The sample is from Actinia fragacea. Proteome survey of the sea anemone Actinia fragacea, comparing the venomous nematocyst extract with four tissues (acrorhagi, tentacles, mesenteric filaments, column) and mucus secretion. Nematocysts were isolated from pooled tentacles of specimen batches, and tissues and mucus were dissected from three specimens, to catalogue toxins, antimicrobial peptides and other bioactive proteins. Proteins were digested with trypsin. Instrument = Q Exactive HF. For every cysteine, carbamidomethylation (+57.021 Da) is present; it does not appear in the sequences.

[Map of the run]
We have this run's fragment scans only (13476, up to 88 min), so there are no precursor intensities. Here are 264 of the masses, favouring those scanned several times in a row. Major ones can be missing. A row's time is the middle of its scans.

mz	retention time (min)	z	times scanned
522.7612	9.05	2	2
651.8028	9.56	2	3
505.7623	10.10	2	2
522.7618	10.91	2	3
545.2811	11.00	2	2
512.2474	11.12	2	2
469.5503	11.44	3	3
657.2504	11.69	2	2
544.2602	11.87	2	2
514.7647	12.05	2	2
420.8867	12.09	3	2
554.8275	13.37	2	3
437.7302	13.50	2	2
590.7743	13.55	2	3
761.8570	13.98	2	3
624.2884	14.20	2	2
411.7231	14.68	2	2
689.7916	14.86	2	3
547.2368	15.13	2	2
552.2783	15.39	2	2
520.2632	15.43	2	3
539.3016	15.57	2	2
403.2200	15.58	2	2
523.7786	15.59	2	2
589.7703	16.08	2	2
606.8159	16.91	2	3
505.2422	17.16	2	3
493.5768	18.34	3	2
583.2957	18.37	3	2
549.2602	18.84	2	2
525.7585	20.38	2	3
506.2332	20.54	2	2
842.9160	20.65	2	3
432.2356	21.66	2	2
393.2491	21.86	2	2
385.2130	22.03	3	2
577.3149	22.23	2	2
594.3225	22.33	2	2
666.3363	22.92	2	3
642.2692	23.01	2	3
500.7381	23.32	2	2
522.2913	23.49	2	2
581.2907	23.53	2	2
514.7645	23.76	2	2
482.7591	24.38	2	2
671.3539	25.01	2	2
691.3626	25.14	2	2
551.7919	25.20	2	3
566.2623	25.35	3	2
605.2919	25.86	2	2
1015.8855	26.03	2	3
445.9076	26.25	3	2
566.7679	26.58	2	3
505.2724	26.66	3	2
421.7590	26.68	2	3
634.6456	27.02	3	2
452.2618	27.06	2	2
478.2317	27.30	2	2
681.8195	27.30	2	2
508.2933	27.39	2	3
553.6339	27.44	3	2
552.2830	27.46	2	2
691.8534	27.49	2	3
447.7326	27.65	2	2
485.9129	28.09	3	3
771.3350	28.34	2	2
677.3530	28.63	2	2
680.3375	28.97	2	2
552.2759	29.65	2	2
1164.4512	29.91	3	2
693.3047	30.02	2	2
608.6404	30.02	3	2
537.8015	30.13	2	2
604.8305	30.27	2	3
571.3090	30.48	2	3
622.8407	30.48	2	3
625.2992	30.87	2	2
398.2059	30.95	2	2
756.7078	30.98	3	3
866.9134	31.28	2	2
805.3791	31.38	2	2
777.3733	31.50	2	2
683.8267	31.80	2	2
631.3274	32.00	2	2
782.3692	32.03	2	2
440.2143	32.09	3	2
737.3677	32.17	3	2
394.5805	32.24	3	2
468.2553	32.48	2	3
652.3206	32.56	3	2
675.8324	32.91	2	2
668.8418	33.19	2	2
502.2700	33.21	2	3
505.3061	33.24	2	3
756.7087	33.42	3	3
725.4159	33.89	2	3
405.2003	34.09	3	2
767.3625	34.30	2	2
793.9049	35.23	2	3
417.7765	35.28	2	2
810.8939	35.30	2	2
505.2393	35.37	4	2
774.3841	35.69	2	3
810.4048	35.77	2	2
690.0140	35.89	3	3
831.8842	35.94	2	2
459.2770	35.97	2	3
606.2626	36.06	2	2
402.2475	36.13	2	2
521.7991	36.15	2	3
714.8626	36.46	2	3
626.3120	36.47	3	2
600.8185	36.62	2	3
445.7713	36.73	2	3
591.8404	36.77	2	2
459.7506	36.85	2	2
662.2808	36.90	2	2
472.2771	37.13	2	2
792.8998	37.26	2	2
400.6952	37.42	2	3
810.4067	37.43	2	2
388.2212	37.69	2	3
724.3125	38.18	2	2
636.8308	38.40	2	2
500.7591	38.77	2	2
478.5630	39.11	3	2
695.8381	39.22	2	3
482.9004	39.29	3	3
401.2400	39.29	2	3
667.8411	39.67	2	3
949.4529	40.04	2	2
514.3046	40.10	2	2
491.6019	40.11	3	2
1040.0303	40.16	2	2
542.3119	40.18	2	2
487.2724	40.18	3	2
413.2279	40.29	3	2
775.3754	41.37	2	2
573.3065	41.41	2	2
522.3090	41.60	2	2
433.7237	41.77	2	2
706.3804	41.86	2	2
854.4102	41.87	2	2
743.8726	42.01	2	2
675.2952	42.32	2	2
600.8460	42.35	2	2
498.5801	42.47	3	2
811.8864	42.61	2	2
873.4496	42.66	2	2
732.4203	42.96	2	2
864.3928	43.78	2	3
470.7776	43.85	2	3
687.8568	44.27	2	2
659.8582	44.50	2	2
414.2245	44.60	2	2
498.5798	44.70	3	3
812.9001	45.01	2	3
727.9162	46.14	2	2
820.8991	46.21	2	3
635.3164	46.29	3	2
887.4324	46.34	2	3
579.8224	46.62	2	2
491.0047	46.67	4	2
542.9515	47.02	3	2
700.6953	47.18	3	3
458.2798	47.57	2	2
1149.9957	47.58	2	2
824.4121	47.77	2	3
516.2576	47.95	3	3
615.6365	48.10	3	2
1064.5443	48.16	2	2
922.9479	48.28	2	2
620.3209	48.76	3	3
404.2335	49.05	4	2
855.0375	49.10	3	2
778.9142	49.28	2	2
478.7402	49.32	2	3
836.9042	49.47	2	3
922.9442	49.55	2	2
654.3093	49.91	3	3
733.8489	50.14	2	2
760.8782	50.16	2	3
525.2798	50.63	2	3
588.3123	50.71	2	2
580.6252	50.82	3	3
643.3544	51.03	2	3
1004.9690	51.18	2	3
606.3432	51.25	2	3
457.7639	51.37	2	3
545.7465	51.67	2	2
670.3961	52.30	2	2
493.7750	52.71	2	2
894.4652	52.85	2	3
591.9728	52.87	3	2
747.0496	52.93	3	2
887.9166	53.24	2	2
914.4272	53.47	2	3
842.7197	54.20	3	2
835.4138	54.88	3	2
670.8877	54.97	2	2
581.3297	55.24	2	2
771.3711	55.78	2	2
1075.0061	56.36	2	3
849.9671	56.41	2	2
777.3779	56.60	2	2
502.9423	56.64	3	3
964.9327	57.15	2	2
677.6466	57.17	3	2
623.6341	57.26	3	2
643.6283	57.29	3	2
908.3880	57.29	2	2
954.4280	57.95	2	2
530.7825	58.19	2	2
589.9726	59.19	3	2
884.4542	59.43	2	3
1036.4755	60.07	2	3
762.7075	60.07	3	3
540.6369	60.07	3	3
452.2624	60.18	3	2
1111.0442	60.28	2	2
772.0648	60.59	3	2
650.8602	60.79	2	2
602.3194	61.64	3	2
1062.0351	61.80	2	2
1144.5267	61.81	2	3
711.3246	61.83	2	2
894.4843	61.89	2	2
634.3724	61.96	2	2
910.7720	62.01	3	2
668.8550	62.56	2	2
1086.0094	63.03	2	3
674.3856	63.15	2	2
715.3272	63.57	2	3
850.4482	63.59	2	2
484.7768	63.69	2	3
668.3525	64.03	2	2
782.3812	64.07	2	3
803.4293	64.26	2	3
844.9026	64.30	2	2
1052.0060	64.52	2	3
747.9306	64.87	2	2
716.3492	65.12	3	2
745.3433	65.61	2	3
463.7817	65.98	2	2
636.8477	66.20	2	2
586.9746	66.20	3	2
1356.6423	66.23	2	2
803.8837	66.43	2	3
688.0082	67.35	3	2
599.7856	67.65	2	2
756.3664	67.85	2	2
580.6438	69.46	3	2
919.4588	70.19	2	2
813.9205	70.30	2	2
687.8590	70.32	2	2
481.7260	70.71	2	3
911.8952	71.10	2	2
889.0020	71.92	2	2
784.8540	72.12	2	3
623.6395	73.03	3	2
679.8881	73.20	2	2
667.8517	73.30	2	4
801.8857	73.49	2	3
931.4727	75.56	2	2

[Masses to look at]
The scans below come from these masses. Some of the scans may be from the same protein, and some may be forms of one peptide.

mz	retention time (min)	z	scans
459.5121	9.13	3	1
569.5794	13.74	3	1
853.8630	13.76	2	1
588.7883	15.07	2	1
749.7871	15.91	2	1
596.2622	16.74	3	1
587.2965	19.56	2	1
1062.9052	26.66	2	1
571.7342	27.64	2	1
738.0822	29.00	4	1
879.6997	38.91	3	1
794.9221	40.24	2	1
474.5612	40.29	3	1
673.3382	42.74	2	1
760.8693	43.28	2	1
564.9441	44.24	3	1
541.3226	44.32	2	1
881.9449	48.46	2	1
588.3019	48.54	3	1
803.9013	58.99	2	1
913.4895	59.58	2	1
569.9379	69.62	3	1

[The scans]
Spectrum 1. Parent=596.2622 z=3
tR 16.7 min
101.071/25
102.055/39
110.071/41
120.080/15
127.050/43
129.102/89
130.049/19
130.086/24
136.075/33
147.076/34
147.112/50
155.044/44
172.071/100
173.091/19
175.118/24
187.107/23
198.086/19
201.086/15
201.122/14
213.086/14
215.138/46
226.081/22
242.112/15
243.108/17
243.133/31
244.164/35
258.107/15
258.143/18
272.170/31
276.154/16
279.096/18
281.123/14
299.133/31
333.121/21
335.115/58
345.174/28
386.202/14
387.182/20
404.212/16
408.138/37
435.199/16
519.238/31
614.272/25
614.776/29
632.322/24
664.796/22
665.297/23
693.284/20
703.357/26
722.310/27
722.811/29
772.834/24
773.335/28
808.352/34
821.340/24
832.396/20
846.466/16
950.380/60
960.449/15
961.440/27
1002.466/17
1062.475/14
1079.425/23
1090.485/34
Interpreted peaks:
147.112  y(1)
276.154  y(2)
404.212  y(3)
519.238  y(4)
632.322  y(5)
703.357  y(6)
832.396  y(7)
961.440  y(8)
1090.485  y(9)
614.272  y(10)²⁺
664.796  y(11)²⁺
722.310  y(12)²⁺
772.834  y(13)²⁺
808.352  y(14)²⁺
172.071  b(2)
243.108  b(3)
129.102  y(1)-H2O
130.086  y(1)-NH3
258.143  y(2)-H2O
386.202  y(3)-H2O
387.182  y(3)-NH3
155.044  b(2)-NH3
226.081  b(3)-NH3
101.071  Imm-Q
102.055  Imm-E
110.071  Imm-H
614.776  y(10)²⁺ M+1
665.297  y(11)²⁺ M+1
722.811  y(12)²⁺ M+1
773.335  y(13)²⁺ M+1
Rank 1: GNATDTHEEEALDQEK
Match confidence: 0.99
From: Plasminogen activator inhibitor 1 RNA-binding protein-like isoform X1 (LOC116301688, A0A6P8IIE3, Actinia tenebrosa)

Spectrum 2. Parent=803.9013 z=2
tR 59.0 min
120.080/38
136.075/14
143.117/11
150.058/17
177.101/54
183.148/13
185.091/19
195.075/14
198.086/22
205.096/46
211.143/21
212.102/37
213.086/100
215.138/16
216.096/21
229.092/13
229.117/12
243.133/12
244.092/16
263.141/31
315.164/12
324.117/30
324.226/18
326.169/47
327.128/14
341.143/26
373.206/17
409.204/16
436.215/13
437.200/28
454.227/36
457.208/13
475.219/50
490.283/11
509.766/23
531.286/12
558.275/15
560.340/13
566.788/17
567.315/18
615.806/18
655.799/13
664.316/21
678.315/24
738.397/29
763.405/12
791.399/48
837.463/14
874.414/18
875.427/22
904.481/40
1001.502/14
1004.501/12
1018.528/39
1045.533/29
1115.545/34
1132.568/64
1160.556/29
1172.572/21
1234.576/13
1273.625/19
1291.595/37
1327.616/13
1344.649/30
Interpreted peaks:
150.058  y(1)
263.141  y(2)
475.219  y(4)
212.102  b(2)
341.143  b(3)
454.227  b(4)
678.315  b(6)
791.399  b(7)
904.481  b(8)
1018.528  b(9)
509.766  b(9)²⁺
1132.568  b(10)
566.788  b(10)²⁺
1344.649  b(12)
457.208  y(4)-H2O
195.075  b(2)-NH3
324.117  b(3)-NH3
436.215  b(4)-H2O
437.200  b(4)-NH3
1001.502  b(9)-NH3
1115.545  b(10)-NH3
558.275  b(10)-NH3²⁺
1327.616  b(12)-NH3
664.316  b(12)-NH3²⁺
763.405  a(7)
185.091  internal PD-CO
213.086  internal PD
215.138  internal EI-CO
229.092  internal NN
229.117  internal DL
243.133  internal EI
326.169  internal PDL
327.128  internal NPD
Rank 1: NPEISHILNNPDLM
Match confidence: 0.99
From: Ubiquilin (LOC116300096, A0A6P8IDY6, Actinia tenebrosa)

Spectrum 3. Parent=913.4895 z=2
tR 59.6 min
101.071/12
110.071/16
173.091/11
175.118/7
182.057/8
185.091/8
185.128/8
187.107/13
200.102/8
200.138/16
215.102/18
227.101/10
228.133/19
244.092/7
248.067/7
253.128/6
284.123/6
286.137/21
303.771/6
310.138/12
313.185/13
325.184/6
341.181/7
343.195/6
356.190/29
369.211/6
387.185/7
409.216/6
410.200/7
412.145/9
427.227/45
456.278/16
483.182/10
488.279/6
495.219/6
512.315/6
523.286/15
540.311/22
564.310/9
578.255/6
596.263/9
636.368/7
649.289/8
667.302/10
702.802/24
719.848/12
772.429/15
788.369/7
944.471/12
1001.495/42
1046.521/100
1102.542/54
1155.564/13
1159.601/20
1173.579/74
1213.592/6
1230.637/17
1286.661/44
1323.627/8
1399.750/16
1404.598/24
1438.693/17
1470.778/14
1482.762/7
Interpreted peaks:
175.118  y(1)
488.279  y(4)
772.429  y(7)
944.471  y(9)
1001.495  y(10)
1102.542  y(11)
1173.579  y(12)
1286.661  y(13)
1399.750  y(14)
1470.778  y(15)
228.133  b(2)
356.190  b(3)
427.227  b(4)
540.311  b(5)
1155.564  y(12)-H2O
409.216  b(4)-H2O
410.200  b(4)-NH3
523.286  b(5)-NH3
636.368  b(6)-NH3
200.138  a(2)
512.315  a(5)
173.091  internal AT
185.128  internal AL
187.107  internal DV-CO
200.102  internal QA
215.102  internal DV
313.185  internal IQA
343.195  internal IATG
101.071  Imm-Q
Rank 1: NIQALIATGGDVNAAIER
Match confidence: 0.99
From: Ubiquilin (LOC116300096, A0A6P8IDY6, Actinia tenebrosa)

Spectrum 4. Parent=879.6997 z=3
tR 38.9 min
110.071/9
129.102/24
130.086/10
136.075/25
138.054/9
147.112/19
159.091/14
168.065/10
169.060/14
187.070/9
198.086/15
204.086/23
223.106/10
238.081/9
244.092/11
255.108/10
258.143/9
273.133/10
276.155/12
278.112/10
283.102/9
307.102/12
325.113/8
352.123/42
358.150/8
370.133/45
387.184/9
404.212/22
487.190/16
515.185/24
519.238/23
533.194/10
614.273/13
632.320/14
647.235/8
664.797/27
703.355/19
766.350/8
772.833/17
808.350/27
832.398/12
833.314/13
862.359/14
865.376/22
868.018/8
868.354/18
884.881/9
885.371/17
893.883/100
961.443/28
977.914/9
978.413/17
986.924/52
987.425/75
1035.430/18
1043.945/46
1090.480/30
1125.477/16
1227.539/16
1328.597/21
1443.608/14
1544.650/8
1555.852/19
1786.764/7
Relative to scan 1, the neutral mass is about 850.31 Da heavier. Shared peaks include that scan's y(6), y(7), y(8), y(9), y(10)²⁺, y(11)²⁺, y(13)²⁺ and y(14)²⁺.
Interpreted peaks:
147.112  y(1)
276.155  y(2)
404.212  y(3)
519.238  y(4)
632.320  y(5)
703.355  y(6)
832.398  y(7)
961.443  y(8)
1090.480  y(9)
1227.539  y(10)
614.273  y(10)²⁺
1328.597  y(11)
664.797  y(11)²⁺
1443.608  y(12)
1544.650  y(13)
772.833  y(13)²⁺
808.350  y(14)²⁺
865.376  y(15)²⁺
1786.764  y(16)
893.883  y(16)²⁺
986.924  y(17)²⁺
1043.945  y(18)²⁺
1125.477  y(19)²⁺
187.070  b(2)
244.092  b(3)
129.102  y(1)-H2O
130.086  y(1)-NH3
258.143  y(2)-H2O
387.184  y(3)-NH3
884.881  y(16)-H2O²⁺
885.371  y(16)-NH3²⁺
977.914  y(17)-H2O²⁺
978.413  y(17)-NH3²⁺
1035.430  y(18)-NH3²⁺
169.060  b(2)-H2O
283.102  b(4)-H2O
370.133  b(5)-H2O
533.194  b(6)-H2O
647.235  b(7)-H2O
833.314  b(8)-H2O
278.112  internal YN
358.150  internal NWG
110.071  Imm-H
136.075  Imm-Y
159.091  Imm-W
987.425  y(17)²⁺ M+1
Rank 1: EGGGSYNWGNATDTHEEEALDQEK
Match confidence: 0.99
From: Plasminogen activator inhibitor 1 RNA-binding protein-like isoform X1 (LOC116301688, A0A6P8IIE3, Actinia tenebrosa)

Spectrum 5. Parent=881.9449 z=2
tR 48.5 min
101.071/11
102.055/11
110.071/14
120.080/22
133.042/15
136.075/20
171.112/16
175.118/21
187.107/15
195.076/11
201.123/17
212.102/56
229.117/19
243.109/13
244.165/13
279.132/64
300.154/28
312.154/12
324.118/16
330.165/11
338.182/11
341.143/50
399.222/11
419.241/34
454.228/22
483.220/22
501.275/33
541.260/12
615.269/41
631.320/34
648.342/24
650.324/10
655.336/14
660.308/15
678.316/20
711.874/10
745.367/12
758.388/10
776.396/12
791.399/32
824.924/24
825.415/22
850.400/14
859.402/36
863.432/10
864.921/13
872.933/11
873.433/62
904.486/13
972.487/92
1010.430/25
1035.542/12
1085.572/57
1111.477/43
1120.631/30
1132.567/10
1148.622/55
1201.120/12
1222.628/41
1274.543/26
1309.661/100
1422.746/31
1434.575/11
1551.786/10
Relative to scan 2, the neutral mass is about 156.09 Da heavier. Recurring here: scan 2's b(2), b(3), b(4), b(6), b(7), b(8) and b(10). Moved by the same mass: that scan's y(4) to 631.320 (y(5) here).
Interpreted peaks:
175.118  y(1)
419.241  y(3)
631.320  y(5)
745.367  y(6)
859.402  y(7)
972.487  y(8)
1085.572  y(9)
1222.628  y(10)
1309.661  y(11)
655.336  y(11)²⁺
1422.746  y(12)
711.874  y(12)²⁺
1551.786  y(13)
776.396  y(13)²⁺
824.924  y(14)²⁺
212.102  b(2)
341.143  b(3)
454.228  b(4)
541.260  b(5)
678.316  b(6)
791.399  b(7)
904.486  b(8)
1132.567  b(10)
195.076  b(2)-NH3
324.118  b(3)-NH3
660.308  b(6)-H2O
650.324  a(6)
872.933  precursor-H2O²⁺
873.433  precursor-NH3²⁺
201.123  internal IS
229.117  internal DL
312.154  internal EIS-H2O
330.165  internal EIS
338.182  internal ISH
102.055  Imm-E
110.071  Imm-H
Rank 1: NPEISHILNNPDLMR
Match confidence: 0.99
From: Ubiquilin (LOC116300096, A0A6P8IDY6, Actinia tenebrosa)

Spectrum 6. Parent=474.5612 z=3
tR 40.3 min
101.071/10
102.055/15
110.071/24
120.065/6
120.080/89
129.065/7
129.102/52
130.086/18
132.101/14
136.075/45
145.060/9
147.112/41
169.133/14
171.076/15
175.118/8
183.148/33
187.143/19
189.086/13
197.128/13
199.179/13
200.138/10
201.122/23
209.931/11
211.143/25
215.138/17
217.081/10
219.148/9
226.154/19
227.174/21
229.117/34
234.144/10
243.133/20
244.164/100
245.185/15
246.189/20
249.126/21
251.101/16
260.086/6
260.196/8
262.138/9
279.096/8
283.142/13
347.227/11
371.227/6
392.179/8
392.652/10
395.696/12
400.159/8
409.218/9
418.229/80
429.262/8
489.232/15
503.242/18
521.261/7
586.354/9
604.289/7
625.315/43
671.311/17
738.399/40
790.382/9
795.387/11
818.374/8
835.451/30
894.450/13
Interpreted peaks:
147.112  y(1)
244.164  y(2)
503.242  y(5)
604.289  y(6)
409.218  b(4)
671.311  b(6)
818.374  b(7)
129.102  y(1)-H2O
130.086  y(1)-NH3
226.154  y(2)-H2O
790.382  a(7)
260.086  internal SGD
400.159  internal HFD
110.071  Imm-H
120.080  Imm-F
Rank 1: TGIHFDFTSGDPK
Match confidence: 0.99
From: Plasminogen activator inhibitor 1 RNA-binding protein-like isoform X1 (LOC116301688, A0A6P8IIE3, Actinia tenebrosa)

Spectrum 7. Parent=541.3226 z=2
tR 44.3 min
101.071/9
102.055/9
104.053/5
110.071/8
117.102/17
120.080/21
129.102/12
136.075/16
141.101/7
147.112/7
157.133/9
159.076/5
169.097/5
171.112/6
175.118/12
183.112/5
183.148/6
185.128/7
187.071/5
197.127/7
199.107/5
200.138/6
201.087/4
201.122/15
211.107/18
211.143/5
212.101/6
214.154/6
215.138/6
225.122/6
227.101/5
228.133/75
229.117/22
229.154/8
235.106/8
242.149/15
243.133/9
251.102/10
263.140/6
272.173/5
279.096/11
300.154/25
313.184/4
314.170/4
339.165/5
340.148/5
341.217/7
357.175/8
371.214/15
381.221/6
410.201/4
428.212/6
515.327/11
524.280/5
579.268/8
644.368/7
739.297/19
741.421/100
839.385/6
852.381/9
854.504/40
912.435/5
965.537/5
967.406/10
Interpreted peaks:
175.118  y(1)
515.327  y(4)
644.368  y(5)
741.421  y(6)
371.214  y(6)²⁺
854.504  y(7)
228.133  b(2)
341.217  b(3)
965.537  y(8)-NH3
211.107  b(2)-NH3
200.138  a(2)
339.165  internal EVQ-H2O
357.175  internal EVQ
101.071  Imm-Q
102.055  Imm-E
Rank 1: VQLPEVQIR
Match confidence: 0.99
From: Serine/threonine-protein phosphatase (LOC116291460, A0A6P8HDJ8, Actinia tenebrosa)

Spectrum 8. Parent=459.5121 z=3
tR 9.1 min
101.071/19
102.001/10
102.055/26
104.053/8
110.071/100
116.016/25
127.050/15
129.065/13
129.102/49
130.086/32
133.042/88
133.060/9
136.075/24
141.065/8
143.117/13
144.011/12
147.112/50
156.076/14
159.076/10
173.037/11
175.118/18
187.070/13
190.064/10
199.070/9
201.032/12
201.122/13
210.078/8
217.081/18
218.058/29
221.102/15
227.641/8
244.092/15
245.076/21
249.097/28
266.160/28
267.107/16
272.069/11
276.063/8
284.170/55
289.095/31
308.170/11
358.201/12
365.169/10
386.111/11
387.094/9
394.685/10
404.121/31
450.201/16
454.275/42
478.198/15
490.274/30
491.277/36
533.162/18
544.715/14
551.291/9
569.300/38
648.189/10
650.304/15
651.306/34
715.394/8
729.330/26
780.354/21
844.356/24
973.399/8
Interpreted peaks:
147.112  y(1)
284.170  y(2)
454.275  y(4)
227.641  y(4)²⁺
569.300  y(5)
729.330  y(6)
365.169  y(6)²⁺
844.356  y(7)
973.399  y(8)
544.715  y(9)²⁺
218.058  b(2)
289.095  b(3)
404.121  b(4)
533.162  b(5)
648.189  b(6)
129.102  y(1)-H2O
130.086  y(1)-NH3
266.160  y(2)-H2O
551.291  y(5)-H2O
478.198  y(8)-H2O²⁺
386.111  b(4)-H2O
133.042  a(1)
190.064  a(2)
101.071  internal GA-CO
129.065  internal GA
159.076  internal AD-CO
187.070  internal AD
217.081  internal DE-CO
244.092  internal GAD
245.076  internal DE
276.063  internal DC
308.170  internal GIH
102.055  Imm-E
110.071  Imm-H
Rank 1: CGADEDCDGIHK
Match confidence: 0.99
From: Uncharacterized protein LOC116299336 (LOC116299336, A0A6P8I9C2, Actinia tenebrosa)

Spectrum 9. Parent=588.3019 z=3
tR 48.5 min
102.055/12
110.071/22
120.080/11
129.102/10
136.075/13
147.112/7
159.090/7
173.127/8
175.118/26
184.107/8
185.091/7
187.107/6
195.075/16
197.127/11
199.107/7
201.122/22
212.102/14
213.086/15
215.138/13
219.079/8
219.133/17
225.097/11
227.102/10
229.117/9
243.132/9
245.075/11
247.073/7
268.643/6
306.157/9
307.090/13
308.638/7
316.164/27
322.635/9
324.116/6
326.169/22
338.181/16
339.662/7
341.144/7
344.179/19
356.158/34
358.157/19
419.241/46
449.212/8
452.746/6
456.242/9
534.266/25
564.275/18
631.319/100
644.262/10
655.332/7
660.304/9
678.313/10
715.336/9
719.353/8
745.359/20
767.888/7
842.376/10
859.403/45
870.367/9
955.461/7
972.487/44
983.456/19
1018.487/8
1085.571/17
Same neutral mass as scan 5, at another charge and at about the same time. The peaks in common include scan 5's y(1), y(3), y(5), y(6), y(7), y(8), y(9) and y(11)²⁺.
Interpreted peaks:
175.118  y(1)
306.157  y(2)
419.241  y(3)
534.266  y(4)
631.319  y(5)
316.164  y(5)²⁺
745.359  y(6)
859.403  y(7)
972.487  y(8)
1085.571  y(9)
655.332  y(11)²⁺
212.102  b(2)
341.144  b(3)
678.313  b(6)
339.662  b(6)²⁺
452.746  b(8)²⁺
842.376  y(7)-NH3
955.461  y(8)-NH3
767.888  y(13)-NH3²⁺
195.075  b(2)-NH3
324.116  b(3)-NH3
660.304  b(6)-H2O
184.107  a(2)
173.127  internal IS-CO
185.091  internal PD-CO
199.107  internal PE-CO
201.122  internal IS
213.086  internal PD
215.138  internal EI-CO
225.097  internal SH
227.102  internal PE
229.117  internal DL
243.132  internal EI
326.169  internal PDL
338.181  internal ISH
564.275  internal PEISH
102.055  Imm-E
110.071  Imm-H
Rank 1: NPEISHILNNPDLMR
Match confidence: 0.99
From: Ubiquilin (LOC116300096, A0A6P8IDY6, Actinia tenebrosa)

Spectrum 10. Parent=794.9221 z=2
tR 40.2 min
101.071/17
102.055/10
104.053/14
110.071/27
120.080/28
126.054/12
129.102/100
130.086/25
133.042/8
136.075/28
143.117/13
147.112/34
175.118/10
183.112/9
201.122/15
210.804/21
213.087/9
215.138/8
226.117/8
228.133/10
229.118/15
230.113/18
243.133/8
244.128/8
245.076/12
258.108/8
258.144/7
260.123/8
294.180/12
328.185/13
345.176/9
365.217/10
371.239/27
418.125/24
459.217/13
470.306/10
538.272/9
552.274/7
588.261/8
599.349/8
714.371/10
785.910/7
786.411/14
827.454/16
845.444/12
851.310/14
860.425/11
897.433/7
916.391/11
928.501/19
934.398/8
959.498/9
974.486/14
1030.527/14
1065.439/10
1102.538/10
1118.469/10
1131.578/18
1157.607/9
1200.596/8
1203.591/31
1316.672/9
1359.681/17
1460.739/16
Interpreted peaks:
147.112  y(1)
860.425  y(7)
959.498  y(8)
1030.527  y(9)
1131.578  y(10)
1359.681  y(12)
1460.739  y(13)
345.176  b(3)
365.217  b(7)²⁺
1200.596  b(11)
129.102  y(1)-H2O
130.086  y(1)-NH3
258.144  y(2)-H2O
599.349  y(5)-H2O
785.910  precursor-H2O²⁺
786.411  precursor-NH3²⁺
102.055  Imm-E
Rank 1: KTDLTAVNELDLEK
Match confidence: 0.99
From: Tropomodulin-1-like (LOC116299878, A0A6P8IEN3, Actinia tenebrosa)
Apparently also in the isolation window: IDSDTQTLDEVPVR/2 at m/z 794.39, with y(1) 175.118, b(2) 229.118, y(3) 371.239, y(4) 470.306, y(6) 714.371, y(7) 827.454, y(8) 928.501, b(10) 1118.469, y(10) 1157.607

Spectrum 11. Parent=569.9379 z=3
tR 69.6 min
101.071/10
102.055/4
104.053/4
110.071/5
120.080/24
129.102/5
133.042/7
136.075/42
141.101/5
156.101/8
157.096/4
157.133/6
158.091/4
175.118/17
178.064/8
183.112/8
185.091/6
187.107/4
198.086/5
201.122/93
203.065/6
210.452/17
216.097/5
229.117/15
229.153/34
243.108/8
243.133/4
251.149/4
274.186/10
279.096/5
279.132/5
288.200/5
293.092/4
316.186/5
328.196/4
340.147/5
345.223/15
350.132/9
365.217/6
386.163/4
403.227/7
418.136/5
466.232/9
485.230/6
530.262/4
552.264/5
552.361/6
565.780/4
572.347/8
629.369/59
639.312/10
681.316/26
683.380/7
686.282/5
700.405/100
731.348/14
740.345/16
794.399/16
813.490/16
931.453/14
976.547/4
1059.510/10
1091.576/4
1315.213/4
Interpreted peaks:
175.118  y(1)
274.186  y(2)
403.227  y(3)
681.316  y(5)
794.399  y(6)
931.453  y(7)
466.232  y(7)²⁺
1059.510  y(8)
530.262  y(8)²⁺
565.780  y(9)²⁺
639.312  y(10)²⁺
740.345  y(12)²⁺
229.117  b(2)
158.091  y(1)-NH3
201.122  a(2)
203.065  internal SD
251.149  internal HI
279.096  internal YD
350.132  internal SDF
101.071  Imm-Q
102.055  Imm-E
110.071  Imm-H
120.080  Imm-F
136.075  Imm-Y
Rank 1: DISDFAQHIYDEVR
Match confidence: 0.99
From: a variant or close relative of Uncharacterized protein LOC116299336 (LOC116299336, A0A6P8I9C2, Actinia tenebrosa)

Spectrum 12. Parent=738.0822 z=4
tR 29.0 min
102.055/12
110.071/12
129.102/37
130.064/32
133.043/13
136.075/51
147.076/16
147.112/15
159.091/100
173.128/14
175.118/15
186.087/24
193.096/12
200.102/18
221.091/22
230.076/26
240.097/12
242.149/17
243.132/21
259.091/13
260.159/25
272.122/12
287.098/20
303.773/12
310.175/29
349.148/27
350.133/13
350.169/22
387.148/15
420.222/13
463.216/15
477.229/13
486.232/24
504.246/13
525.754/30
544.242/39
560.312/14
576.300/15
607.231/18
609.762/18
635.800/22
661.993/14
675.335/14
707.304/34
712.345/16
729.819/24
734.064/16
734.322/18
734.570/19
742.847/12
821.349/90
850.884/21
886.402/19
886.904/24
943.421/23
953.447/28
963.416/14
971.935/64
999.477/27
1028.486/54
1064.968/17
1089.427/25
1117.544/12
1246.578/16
Interpreted peaks:
175.118  y(1)
560.312  y(4)
675.335  y(5)
1117.544  y(9)
1246.578  y(10)
742.847  y(12)²⁺
850.884  y(14)²⁺
886.402  y(15)²⁺
943.421  y(16)²⁺
971.935  y(17)²⁺
1064.968  y(18)²⁺
544.242  b(6)
707.304  b(7)
821.349  b(8)
963.416  y(17)-NH3²⁺
102.055  Imm-E
110.071  Imm-H
136.075  Imm-Y
159.091  Imm-W
886.904  y(15)²⁺ M+1
Rank 1: REGGGSYNWGNATDTHEEEALDQEKR
Match confidence: 0.99
From: Plasminogen activator inhibitor 1 RNA-binding protein-like isoform X1 (LOC116301688, A0A6P8IIE3, Actinia tenebrosa)

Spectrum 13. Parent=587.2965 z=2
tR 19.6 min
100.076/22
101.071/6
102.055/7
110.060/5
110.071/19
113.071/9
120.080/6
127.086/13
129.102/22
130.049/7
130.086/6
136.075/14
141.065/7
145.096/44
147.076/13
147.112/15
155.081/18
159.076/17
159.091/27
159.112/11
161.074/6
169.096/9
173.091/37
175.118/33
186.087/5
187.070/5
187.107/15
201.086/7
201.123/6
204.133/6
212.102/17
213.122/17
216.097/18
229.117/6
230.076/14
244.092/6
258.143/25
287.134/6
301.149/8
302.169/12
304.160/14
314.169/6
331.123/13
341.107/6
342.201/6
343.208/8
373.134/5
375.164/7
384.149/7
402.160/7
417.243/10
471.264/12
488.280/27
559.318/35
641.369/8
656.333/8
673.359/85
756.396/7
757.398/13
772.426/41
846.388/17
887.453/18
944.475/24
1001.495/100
Against scan 3, the neutral mass is about 652.39 Da lighter. Recurring here: that scan's y(1), y(4), y(7), y(9) and y(10).
Interpreted peaks:
175.118  y(1)
304.160  y(2)
417.243  y(3)
488.280  y(4)
559.318  y(5)
673.359  y(6)
772.426  y(7)
887.453  y(8)
944.475  y(9)
1001.495  y(10)
173.091  b(2)
287.134  b(4)
402.160  b(5)
656.333  y(6)-NH3
155.081  b(2)-H2O
212.102  b(3)-H2O
384.149  b(5)-H2O
145.096  a(2)
141.065  internal TG-H2O
159.076  internal TG
186.087  internal NA
216.097  internal TGG
230.076  internal GGD
314.169  internal AIE
331.123  internal TGGD
102.055  Imm-E
Rank 1: ATGGDVNAAIER
Match confidence: 0.99
From: Ubiquilin (LOC116300096, A0A6P8IDY6, Actinia tenebrosa)

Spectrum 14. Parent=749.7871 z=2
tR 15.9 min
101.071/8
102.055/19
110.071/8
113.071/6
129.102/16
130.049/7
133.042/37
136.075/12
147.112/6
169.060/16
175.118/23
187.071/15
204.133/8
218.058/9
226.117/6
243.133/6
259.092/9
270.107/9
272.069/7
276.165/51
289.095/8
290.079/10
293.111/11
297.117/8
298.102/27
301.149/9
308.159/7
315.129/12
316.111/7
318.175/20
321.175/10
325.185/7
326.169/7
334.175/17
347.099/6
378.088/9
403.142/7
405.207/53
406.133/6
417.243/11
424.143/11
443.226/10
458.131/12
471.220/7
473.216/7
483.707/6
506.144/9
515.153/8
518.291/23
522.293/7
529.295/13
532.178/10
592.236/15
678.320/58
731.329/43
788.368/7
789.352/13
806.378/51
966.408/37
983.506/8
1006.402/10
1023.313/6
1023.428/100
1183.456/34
Interpreted peaks:
175.118  y(1)
276.165  y(2)
405.207  y(3)
518.291  y(4)
678.320  y(5)
806.378  y(6)
966.408  y(7)
483.707  y(7)²⁺
1023.428  y(8)
1183.456  y(9)
592.236  y(9)²⁺
187.071  b(2)
316.111  b(3)
788.368  y(6)-H2O
789.352  y(6)-NH3
1006.402  y(8)-NH3
169.060  b(2)-H2O
298.102  b(3)-H2O
458.131  b(4)-H2O
515.153  b(5)-H2O
102.055  a(1)
218.058  internal CG
243.133  internal IE
272.069  internal EC-H2O
289.095  internal CQ
290.079  internal EC
347.099  internal GEC
378.088  internal CGC
506.144  internal CGCQ
101.071  Imm-Q
133.042  Imm-C(cam)
Rank 1: EGECGCQCIETR
Match confidence: 0.99
From: Uncharacterized protein LOC116306647 (LOC116306647, A0A6P8J529, Actinia tenebrosa)

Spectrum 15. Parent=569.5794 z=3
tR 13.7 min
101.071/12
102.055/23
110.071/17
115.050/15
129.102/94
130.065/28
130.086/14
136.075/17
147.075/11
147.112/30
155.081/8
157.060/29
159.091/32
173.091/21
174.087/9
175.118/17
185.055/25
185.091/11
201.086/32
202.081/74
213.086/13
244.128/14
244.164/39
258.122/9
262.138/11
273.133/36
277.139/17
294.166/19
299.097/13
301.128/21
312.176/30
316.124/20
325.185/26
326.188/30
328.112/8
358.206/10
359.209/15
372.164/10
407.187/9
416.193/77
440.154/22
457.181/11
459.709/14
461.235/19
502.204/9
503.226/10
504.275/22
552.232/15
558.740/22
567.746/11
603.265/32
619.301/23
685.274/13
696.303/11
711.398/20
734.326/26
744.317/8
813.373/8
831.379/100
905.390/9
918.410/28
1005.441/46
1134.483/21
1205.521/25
Interpreted peaks:
147.112  y(1)
262.138  y(2)
504.275  y(4)
619.301  y(5)
734.326  y(6)
831.379  y(7)
416.193  y(7)²⁺
918.410  y(8)
459.709  y(8)²⁺
1005.441  y(9)
503.226  y(9)²⁺
1134.483  y(10)
567.746  y(10)²⁺
1205.521  y(11)
603.265  y(11)²⁺
696.303  y(12)²⁺
202.081  b(2)
316.124  b(3)
502.204  b(4)
129.102  y(1)-H2O
130.086  y(1)-NH3
244.128  y(2)-H2O
813.373  y(7)-H2O
407.187  y(7)-H2O²⁺
558.740  y(10)-H2O²⁺
744.317  y(13)-H2O²⁺
185.055  b(2)-NH3
299.097  b(3)-NH3
174.087  a(2)
173.091  internal AE-CO
185.091  internal SP
201.086  internal AE
213.086  internal PD
258.122  internal WA
273.133  internal NW-CO
301.128  internal NW
328.112  internal PDD
372.164  internal NWA
685.274  internal PDDNKD
102.055  Imm-E
159.091  Imm-W
Rank 1: SNNWAESSPDDNKDK
Match confidence: 0.99
From: Plasminogen activator inhibitor 1 RNA-binding protein-like isoform X1 (LOC116301688, A0A6P8IIE3, Actinia tenebrosa)

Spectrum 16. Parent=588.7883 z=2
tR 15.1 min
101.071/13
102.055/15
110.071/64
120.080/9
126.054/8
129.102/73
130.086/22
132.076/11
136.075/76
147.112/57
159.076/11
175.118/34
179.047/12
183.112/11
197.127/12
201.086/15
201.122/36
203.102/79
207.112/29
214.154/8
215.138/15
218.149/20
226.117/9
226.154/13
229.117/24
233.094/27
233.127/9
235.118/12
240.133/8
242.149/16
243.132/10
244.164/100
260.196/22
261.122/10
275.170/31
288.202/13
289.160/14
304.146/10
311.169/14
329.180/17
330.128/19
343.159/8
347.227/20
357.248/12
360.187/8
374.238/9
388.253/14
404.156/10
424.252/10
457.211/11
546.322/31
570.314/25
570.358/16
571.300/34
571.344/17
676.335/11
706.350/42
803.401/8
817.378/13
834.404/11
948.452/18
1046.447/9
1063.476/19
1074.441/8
Interpreted peaks:
147.112  y(1)
218.149  y(2)
275.170  y(3)
388.253  y(4)
546.322  y(6)
706.350  y(7)
834.404  y(8)
948.452  y(9)
1063.476  y(10)
229.117  b(2)
343.159  b(3)
129.102  y(1)-H2O
130.086  y(1)-NH3
817.378  y(8)-NH3
1046.447  y(10)-NH3
201.122  a(2)
242.149  internal LGA
329.180  internal GTLG
101.071  Imm-Q
Rank 1: LDNQCGTLGAK
Match confidence: 0.99
From: Tropomodulin-1-like (LOC116299878, A0A6P8IEN3, Actinia tenebrosa)

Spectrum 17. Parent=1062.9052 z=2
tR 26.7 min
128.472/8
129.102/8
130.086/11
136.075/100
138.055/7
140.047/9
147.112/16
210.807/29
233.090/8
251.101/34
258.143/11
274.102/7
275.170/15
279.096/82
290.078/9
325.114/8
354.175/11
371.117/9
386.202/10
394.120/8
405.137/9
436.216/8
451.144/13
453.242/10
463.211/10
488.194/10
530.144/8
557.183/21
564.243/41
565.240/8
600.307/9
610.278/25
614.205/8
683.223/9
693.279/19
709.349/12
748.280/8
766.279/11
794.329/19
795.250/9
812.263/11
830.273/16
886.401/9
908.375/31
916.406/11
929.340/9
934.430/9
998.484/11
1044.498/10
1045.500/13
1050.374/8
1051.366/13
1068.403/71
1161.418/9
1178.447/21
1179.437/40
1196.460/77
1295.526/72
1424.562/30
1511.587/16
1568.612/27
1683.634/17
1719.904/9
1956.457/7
Interpreted peaks:
147.112  y(1)
275.170  y(2)
564.243  y(4)
693.279  y(5)
794.329  y(6)
908.375  y(7)
1068.403  y(8)
1196.460  y(9)
1295.526  y(10)
1424.562  y(11)
1511.587  y(12)
1568.612  y(13)
1683.634  y(14)
279.096  b(2)
557.183  b(4)
614.205  b(5)
830.273  b(7)
929.340  b(8)
129.102  y(1)-H2O
130.086  y(1)-NH3
258.143  y(2)-NH3
386.202  y(3)-H2O
1050.374  y(8)-H2O
1051.366  y(8)-NH3
1178.447  y(9)-H2O
1179.437  y(9)-NH3
683.223  b(6)-H2O
812.263  b(7)-H2O
251.101  a(2)
274.102  internal GSE
290.078  internal EC
394.120  internal DYD
451.144  internal DYDG
136.075  Imm-Y
Rank 1: YDYDGSEVQCNTECEQK
Match confidence: 0.99
From: Uncharacterized protein LOC116299336 (LOC116299336, A0A6P8I9C2, Actinia tenebrosa)

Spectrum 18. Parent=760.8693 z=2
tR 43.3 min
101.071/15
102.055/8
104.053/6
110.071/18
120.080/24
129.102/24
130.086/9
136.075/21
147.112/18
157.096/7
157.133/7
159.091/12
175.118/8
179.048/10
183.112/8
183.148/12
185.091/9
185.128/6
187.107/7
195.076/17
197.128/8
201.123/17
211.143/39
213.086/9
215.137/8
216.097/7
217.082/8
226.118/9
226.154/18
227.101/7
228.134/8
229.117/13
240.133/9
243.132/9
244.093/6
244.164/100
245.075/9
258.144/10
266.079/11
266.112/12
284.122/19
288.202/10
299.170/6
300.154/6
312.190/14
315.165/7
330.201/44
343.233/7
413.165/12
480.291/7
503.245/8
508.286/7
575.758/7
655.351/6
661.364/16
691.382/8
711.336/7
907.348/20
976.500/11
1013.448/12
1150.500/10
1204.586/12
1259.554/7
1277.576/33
Against scan 6, the neutral mass is about 99.06 Da heavier. Recurring here: scan 6's y(1), y(2) and y(5). Shifted by that mass: scan 6's b(4) to 508.286 (b(5) here).
Interpreted peaks:
147.112  y(1)
244.164  y(2)
503.245  y(5)
1013.448  y(9)
1150.500  y(10)
575.758  y(10)²⁺
711.336  y(13)²⁺
201.123  b(2)
258.144  b(3)
508.286  b(5)
655.351  b(6)
1277.576  b(12)
129.102  y(1)-H2O
130.086  y(1)-NH3
226.154  y(2)-H2O
183.112  b(2)-H2O
240.133  b(3)-H2O
1259.554  b(12)-H2O
480.291  a(5)
110.071  Imm-H
120.080  Imm-F
Rank 1: VTGIHFDFTSGDPK
Match confidence: 0.99
From: Plasminogen activator inhibitor 1 RNA-binding protein-like isoform X1 (LOC116301688, A0A6P8IIE3, Actinia tenebrosa)

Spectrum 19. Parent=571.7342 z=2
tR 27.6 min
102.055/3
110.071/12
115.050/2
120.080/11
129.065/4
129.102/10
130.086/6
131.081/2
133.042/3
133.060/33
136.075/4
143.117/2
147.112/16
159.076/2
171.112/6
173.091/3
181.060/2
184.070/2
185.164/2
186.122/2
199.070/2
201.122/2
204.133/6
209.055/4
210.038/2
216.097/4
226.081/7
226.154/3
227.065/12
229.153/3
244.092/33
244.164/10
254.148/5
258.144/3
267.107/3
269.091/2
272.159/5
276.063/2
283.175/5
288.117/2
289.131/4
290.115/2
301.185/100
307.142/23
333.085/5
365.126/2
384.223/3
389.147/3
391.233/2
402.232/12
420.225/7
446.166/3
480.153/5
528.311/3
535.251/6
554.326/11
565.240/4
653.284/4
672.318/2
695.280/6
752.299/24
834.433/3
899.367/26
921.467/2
Interpreted peaks:
147.112  y(1)
307.142  y(2)
420.225  y(3)
535.251  y(4)
695.280  y(5)
752.299  y(6)
899.367  y(7)
244.092  b(2)
129.102  y(1)-H2O
130.086  y(1)-NH3
289.131  y(2)-H2O
290.115  y(2)-NH3
226.081  b(2)-H2O
227.065  b(2)-NH3
216.097  a(2)
333.085  internal GCD
365.126  internal FGC
389.147  internal CDI
446.166  internal GCDI
480.153  internal FGCD
120.080  Imm-F
133.042  Imm-C(cam)
Rank 1: DQFGCDICK
Match confidence: 0.99
From: Uncharacterized protein LOC116299336 (LOC116299336, A0A6P8I9C2, Actinia tenebrosa)

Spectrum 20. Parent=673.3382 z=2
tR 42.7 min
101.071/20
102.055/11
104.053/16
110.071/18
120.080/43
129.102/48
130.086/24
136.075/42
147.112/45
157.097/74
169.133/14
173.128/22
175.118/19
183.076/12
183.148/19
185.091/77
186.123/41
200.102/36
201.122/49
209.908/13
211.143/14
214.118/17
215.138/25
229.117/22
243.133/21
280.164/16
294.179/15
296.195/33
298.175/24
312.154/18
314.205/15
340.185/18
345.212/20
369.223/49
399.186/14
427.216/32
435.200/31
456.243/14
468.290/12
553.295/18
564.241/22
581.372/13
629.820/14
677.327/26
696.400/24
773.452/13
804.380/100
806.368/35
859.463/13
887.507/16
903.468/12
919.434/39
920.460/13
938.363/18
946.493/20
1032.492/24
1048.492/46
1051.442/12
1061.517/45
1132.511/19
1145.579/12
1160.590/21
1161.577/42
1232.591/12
Interpreted peaks:
147.112  y(1)
435.200  y(3)
564.241  y(4)
677.327  y(5)
806.368  y(6)
1048.492  y(8)
1161.577  y(9)
629.820  y(10)²⁺
185.091  b(2)
298.175  b(3)
427.216  b(4)
129.102  y(1)-H2O
130.086  y(1)-NH3
280.164  b(3)-H2O
157.097  a(2)
340.185  internal PLE
101.071  Imm-Q
102.055  Imm-E
Rank 1: SPLELEIECQK
Match confidence: 0.99
From: Uncharacterized protein LOC116306647 (LOC116306647, A0A6P8J529, Actinia tenebrosa)

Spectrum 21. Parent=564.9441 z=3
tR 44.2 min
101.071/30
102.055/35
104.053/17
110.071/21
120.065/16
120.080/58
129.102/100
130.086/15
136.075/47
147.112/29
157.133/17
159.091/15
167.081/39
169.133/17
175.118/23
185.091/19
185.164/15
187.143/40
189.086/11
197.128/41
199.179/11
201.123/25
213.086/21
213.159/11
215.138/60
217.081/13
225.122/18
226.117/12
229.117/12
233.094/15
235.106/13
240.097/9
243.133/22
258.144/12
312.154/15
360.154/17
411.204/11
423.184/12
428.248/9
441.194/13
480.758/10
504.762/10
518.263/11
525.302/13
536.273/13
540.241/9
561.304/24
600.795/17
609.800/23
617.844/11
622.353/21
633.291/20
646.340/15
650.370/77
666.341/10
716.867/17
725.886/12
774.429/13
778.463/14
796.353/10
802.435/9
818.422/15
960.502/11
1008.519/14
Interpreted peaks:
147.112  y(1)
646.340  y(5)
774.429  y(6)
960.502  y(7)
480.758  y(7)²⁺
609.800  y(9)²⁺
666.341  y(10)²⁺
716.867  y(11)²⁺
129.102  y(1)-H2O
130.086  y(1)-NH3
258.144  y(2)-H2O
536.273  y(8)-H2O²⁺
600.795  y(9)-H2O²⁺
102.055  a(1)
233.094  a(2)
101.071  Imm-Q
104.053  Imm-M
159.091  Imm-W
Rank 1: EMTLEEWKEIQEK
Match confidence: 0.99
From: Plasminogen activator inhibitor 1 RNA-binding protein-like isoform X1 (LOC116301688, A0A6P8IIE3, Actinia tenebrosa)

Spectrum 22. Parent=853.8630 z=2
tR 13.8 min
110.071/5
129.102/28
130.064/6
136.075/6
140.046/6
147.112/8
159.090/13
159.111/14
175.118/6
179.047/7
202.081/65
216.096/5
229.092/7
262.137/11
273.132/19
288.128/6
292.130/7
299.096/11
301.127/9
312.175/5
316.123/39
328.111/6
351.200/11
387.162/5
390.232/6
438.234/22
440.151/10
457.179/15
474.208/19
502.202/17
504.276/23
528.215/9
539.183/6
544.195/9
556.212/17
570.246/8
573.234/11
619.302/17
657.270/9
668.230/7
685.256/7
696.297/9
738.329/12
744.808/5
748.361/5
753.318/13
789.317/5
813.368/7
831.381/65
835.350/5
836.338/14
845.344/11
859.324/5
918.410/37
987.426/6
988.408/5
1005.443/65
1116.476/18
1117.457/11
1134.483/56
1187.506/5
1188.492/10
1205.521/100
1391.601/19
Same neutral mass as scan 15, in a different charge state and at about the same time. Shared peaks include scan 15's y(4), y(5), y(7), y(8), y(9), y(10), y(11) and y(12)²⁺.
Interpreted peaks:
147.112  y(1)
262.137  y(2)
390.232  y(3)
504.276  y(4)
619.302  y(5)
831.381  y(7)
918.410  y(8)
1005.443  y(9)
1134.483  y(10)
1205.521  y(11)
1391.601  y(12)
696.297  y(12)²⁺
753.318  y(13)²⁺
202.081  b(2)
316.123  b(3)
502.202  b(4)
573.234  b(5)
789.317  b(7)
129.102  y(1)-H2O
813.368  y(7)-H2O
987.426  y(9)-H2O
988.408  y(9)-NH3
1116.476  y(10)-H2O
1117.457  y(10)-NH3
1187.506  y(11)-H2O
1188.492  y(11)-NH3
744.808  y(13)-NH3²⁺
299.096  b(3)-NH3
556.212  b(5)-NH3
685.256  b(6)-NH3
859.324  b(8)-NH3
288.128  a(3)
474.208  a(4)
845.344  precursor-NH3²⁺
229.092  internal NN
273.132  internal NW-CO
301.127  internal NW
328.111  internal PDD
387.162  internal WAE
570.246  internal PDDNK
159.090  Imm-W
Rank 1: SNNWAESSPDDNKDK
Match confidence: 0.99
From: Plasminogen activator inhibitor 1 RNA-binding protein-like isoform X1 (LOC116301688, A0A6P8IIE3, Actinia tenebrosa)

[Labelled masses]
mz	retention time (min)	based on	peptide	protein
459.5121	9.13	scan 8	CGADEDCDGIHK	Uncharacterized protein LOC116299336 (A0A6P8I9C2)
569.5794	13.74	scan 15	SNNWAESSPDDNKDK	Plasminogen activator inhibitor 1 RNA-binding protein-like isoform X1 (A0A6P8IIE3)
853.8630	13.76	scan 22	SNNWAESSPDDNKDK	Plasminogen activator inhibitor 1 RNA-binding protein-like isoform X1 (A0A6P8IIE3)
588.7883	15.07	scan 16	LDNQCGTLGAK	Tropomodulin-1-like (A0A6P8IEN3)
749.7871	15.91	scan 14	EGECGCQCIETR	Uncharacterized protein LOC116306647 (A0A6P8J529)
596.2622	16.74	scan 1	GNATDTHEEEALDQEK	Plasminogen activator inhibitor 1 RNA-binding protein-like isoform X1 (A0A6P8IIE3)
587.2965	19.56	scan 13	ATGGDVNAAIER	Ubiquilin (A0A6P8IDY6)
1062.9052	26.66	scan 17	YDYDGSEVQCNTECEQK	Uncharacterized protein LOC116299336 (A0A6P8I9C2)
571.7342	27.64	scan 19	DQFGCDICK	Uncharacterized protein LOC116299336 (A0A6P8I9C2)
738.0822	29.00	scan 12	REGGGSYNWGNATDTHEEEALDQEKR	Plasminogen activator inhibitor 1 RNA-binding protein-like isoform X1 (A0A6P8IIE3)
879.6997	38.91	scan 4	EGGGSYNWGNATDTHEEEALDQEK	Plasminogen activator inhibitor 1 RNA-binding protein-like isoform X1 (A0A6P8IIE3)
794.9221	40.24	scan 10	KTDLTAVNELDLEK	Tropomodulin-1-like (A0A6P8IEN3)
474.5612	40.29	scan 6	TGIHFDFTSGDPK	Plasminogen activator inhibitor 1 RNA-binding protein-like isoform X1 (A0A6P8IIE3)
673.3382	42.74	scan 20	SPLELEIECQK	Uncharacterized protein LOC116306647 (A0A6P8J529)
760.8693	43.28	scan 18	VTGIHFDFTSGDPK	Plasminogen activator inhibitor 1 RNA-binding protein-like isoform X1 (A0A6P8IIE3)
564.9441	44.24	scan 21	EMTLEEWKEIQEK	Plasminogen activator inhibitor 1 RNA-binding protein-like isoform X1 (A0A6P8IIE3)
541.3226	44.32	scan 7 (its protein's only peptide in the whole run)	VQLPEVQIR	Serine/threonine-protein phosphatase (A0A6P8HDJ8) (rests on one peptide)
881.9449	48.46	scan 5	NPEISHILNNPDLMR	Ubiquilin (A0A6P8IDY6)
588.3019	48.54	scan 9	NPEISHILNNPDLMR	Ubiquilin (A0A6P8IDY6)
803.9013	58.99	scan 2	NPEISHILNNPDLM	Ubiquilin (A0A6P8IDY6)
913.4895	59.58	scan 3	NIQALIATGGDVNAAIER	Ubiquilin (A0A6P8IDY6)
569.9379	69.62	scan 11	DISDFAQHIYDEVR	a variant or close relative of Uncharacterized protein LOC116299336 (A0A6P8I9C2)

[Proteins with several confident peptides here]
- Scans 1, 4, 6, 12, 15, 18, 21 and 22: 7 peptides of Plasminogen activator inhibitor 1 RNA-binding protein-like isoform X1 (LOC116301688, A0A6P8IIE3, Actinia tenebrosa). These scans cover residues 205-245, 264-276 and 330-343 of its 402 residues.
- Scans 2, 3, 5, 9 and 13: 4 peptides of Ubiquilin (LOC116300096, A0A6P8IDY6, Actinia tenebrosa). These scans cover residues 194-208 and 566-583 of its 586 residues.
- Scans 8, 11, 17 and 19: 4 peptides of Uncharacterized protein LOC116299336 (LOC116299336, A0A6P8I9C2, Actinia tenebrosa) or of its close relatives.
- Scans 10 and 16: 2 peptides of Tropomodulin-1-like (LOC116299878, A0A6P8IEN3, Actinia tenebrosa). These scans cover residues 179-192 and 294-304 of its 389 residues.
- Scans 14 and 20: 2 peptides of Uncharacterized protein LOC116306647 (LOC116306647, A0A6P8J529, Actinia tenebrosa). These scans cover residues 38-49 and 69-79 of its 1156 residues.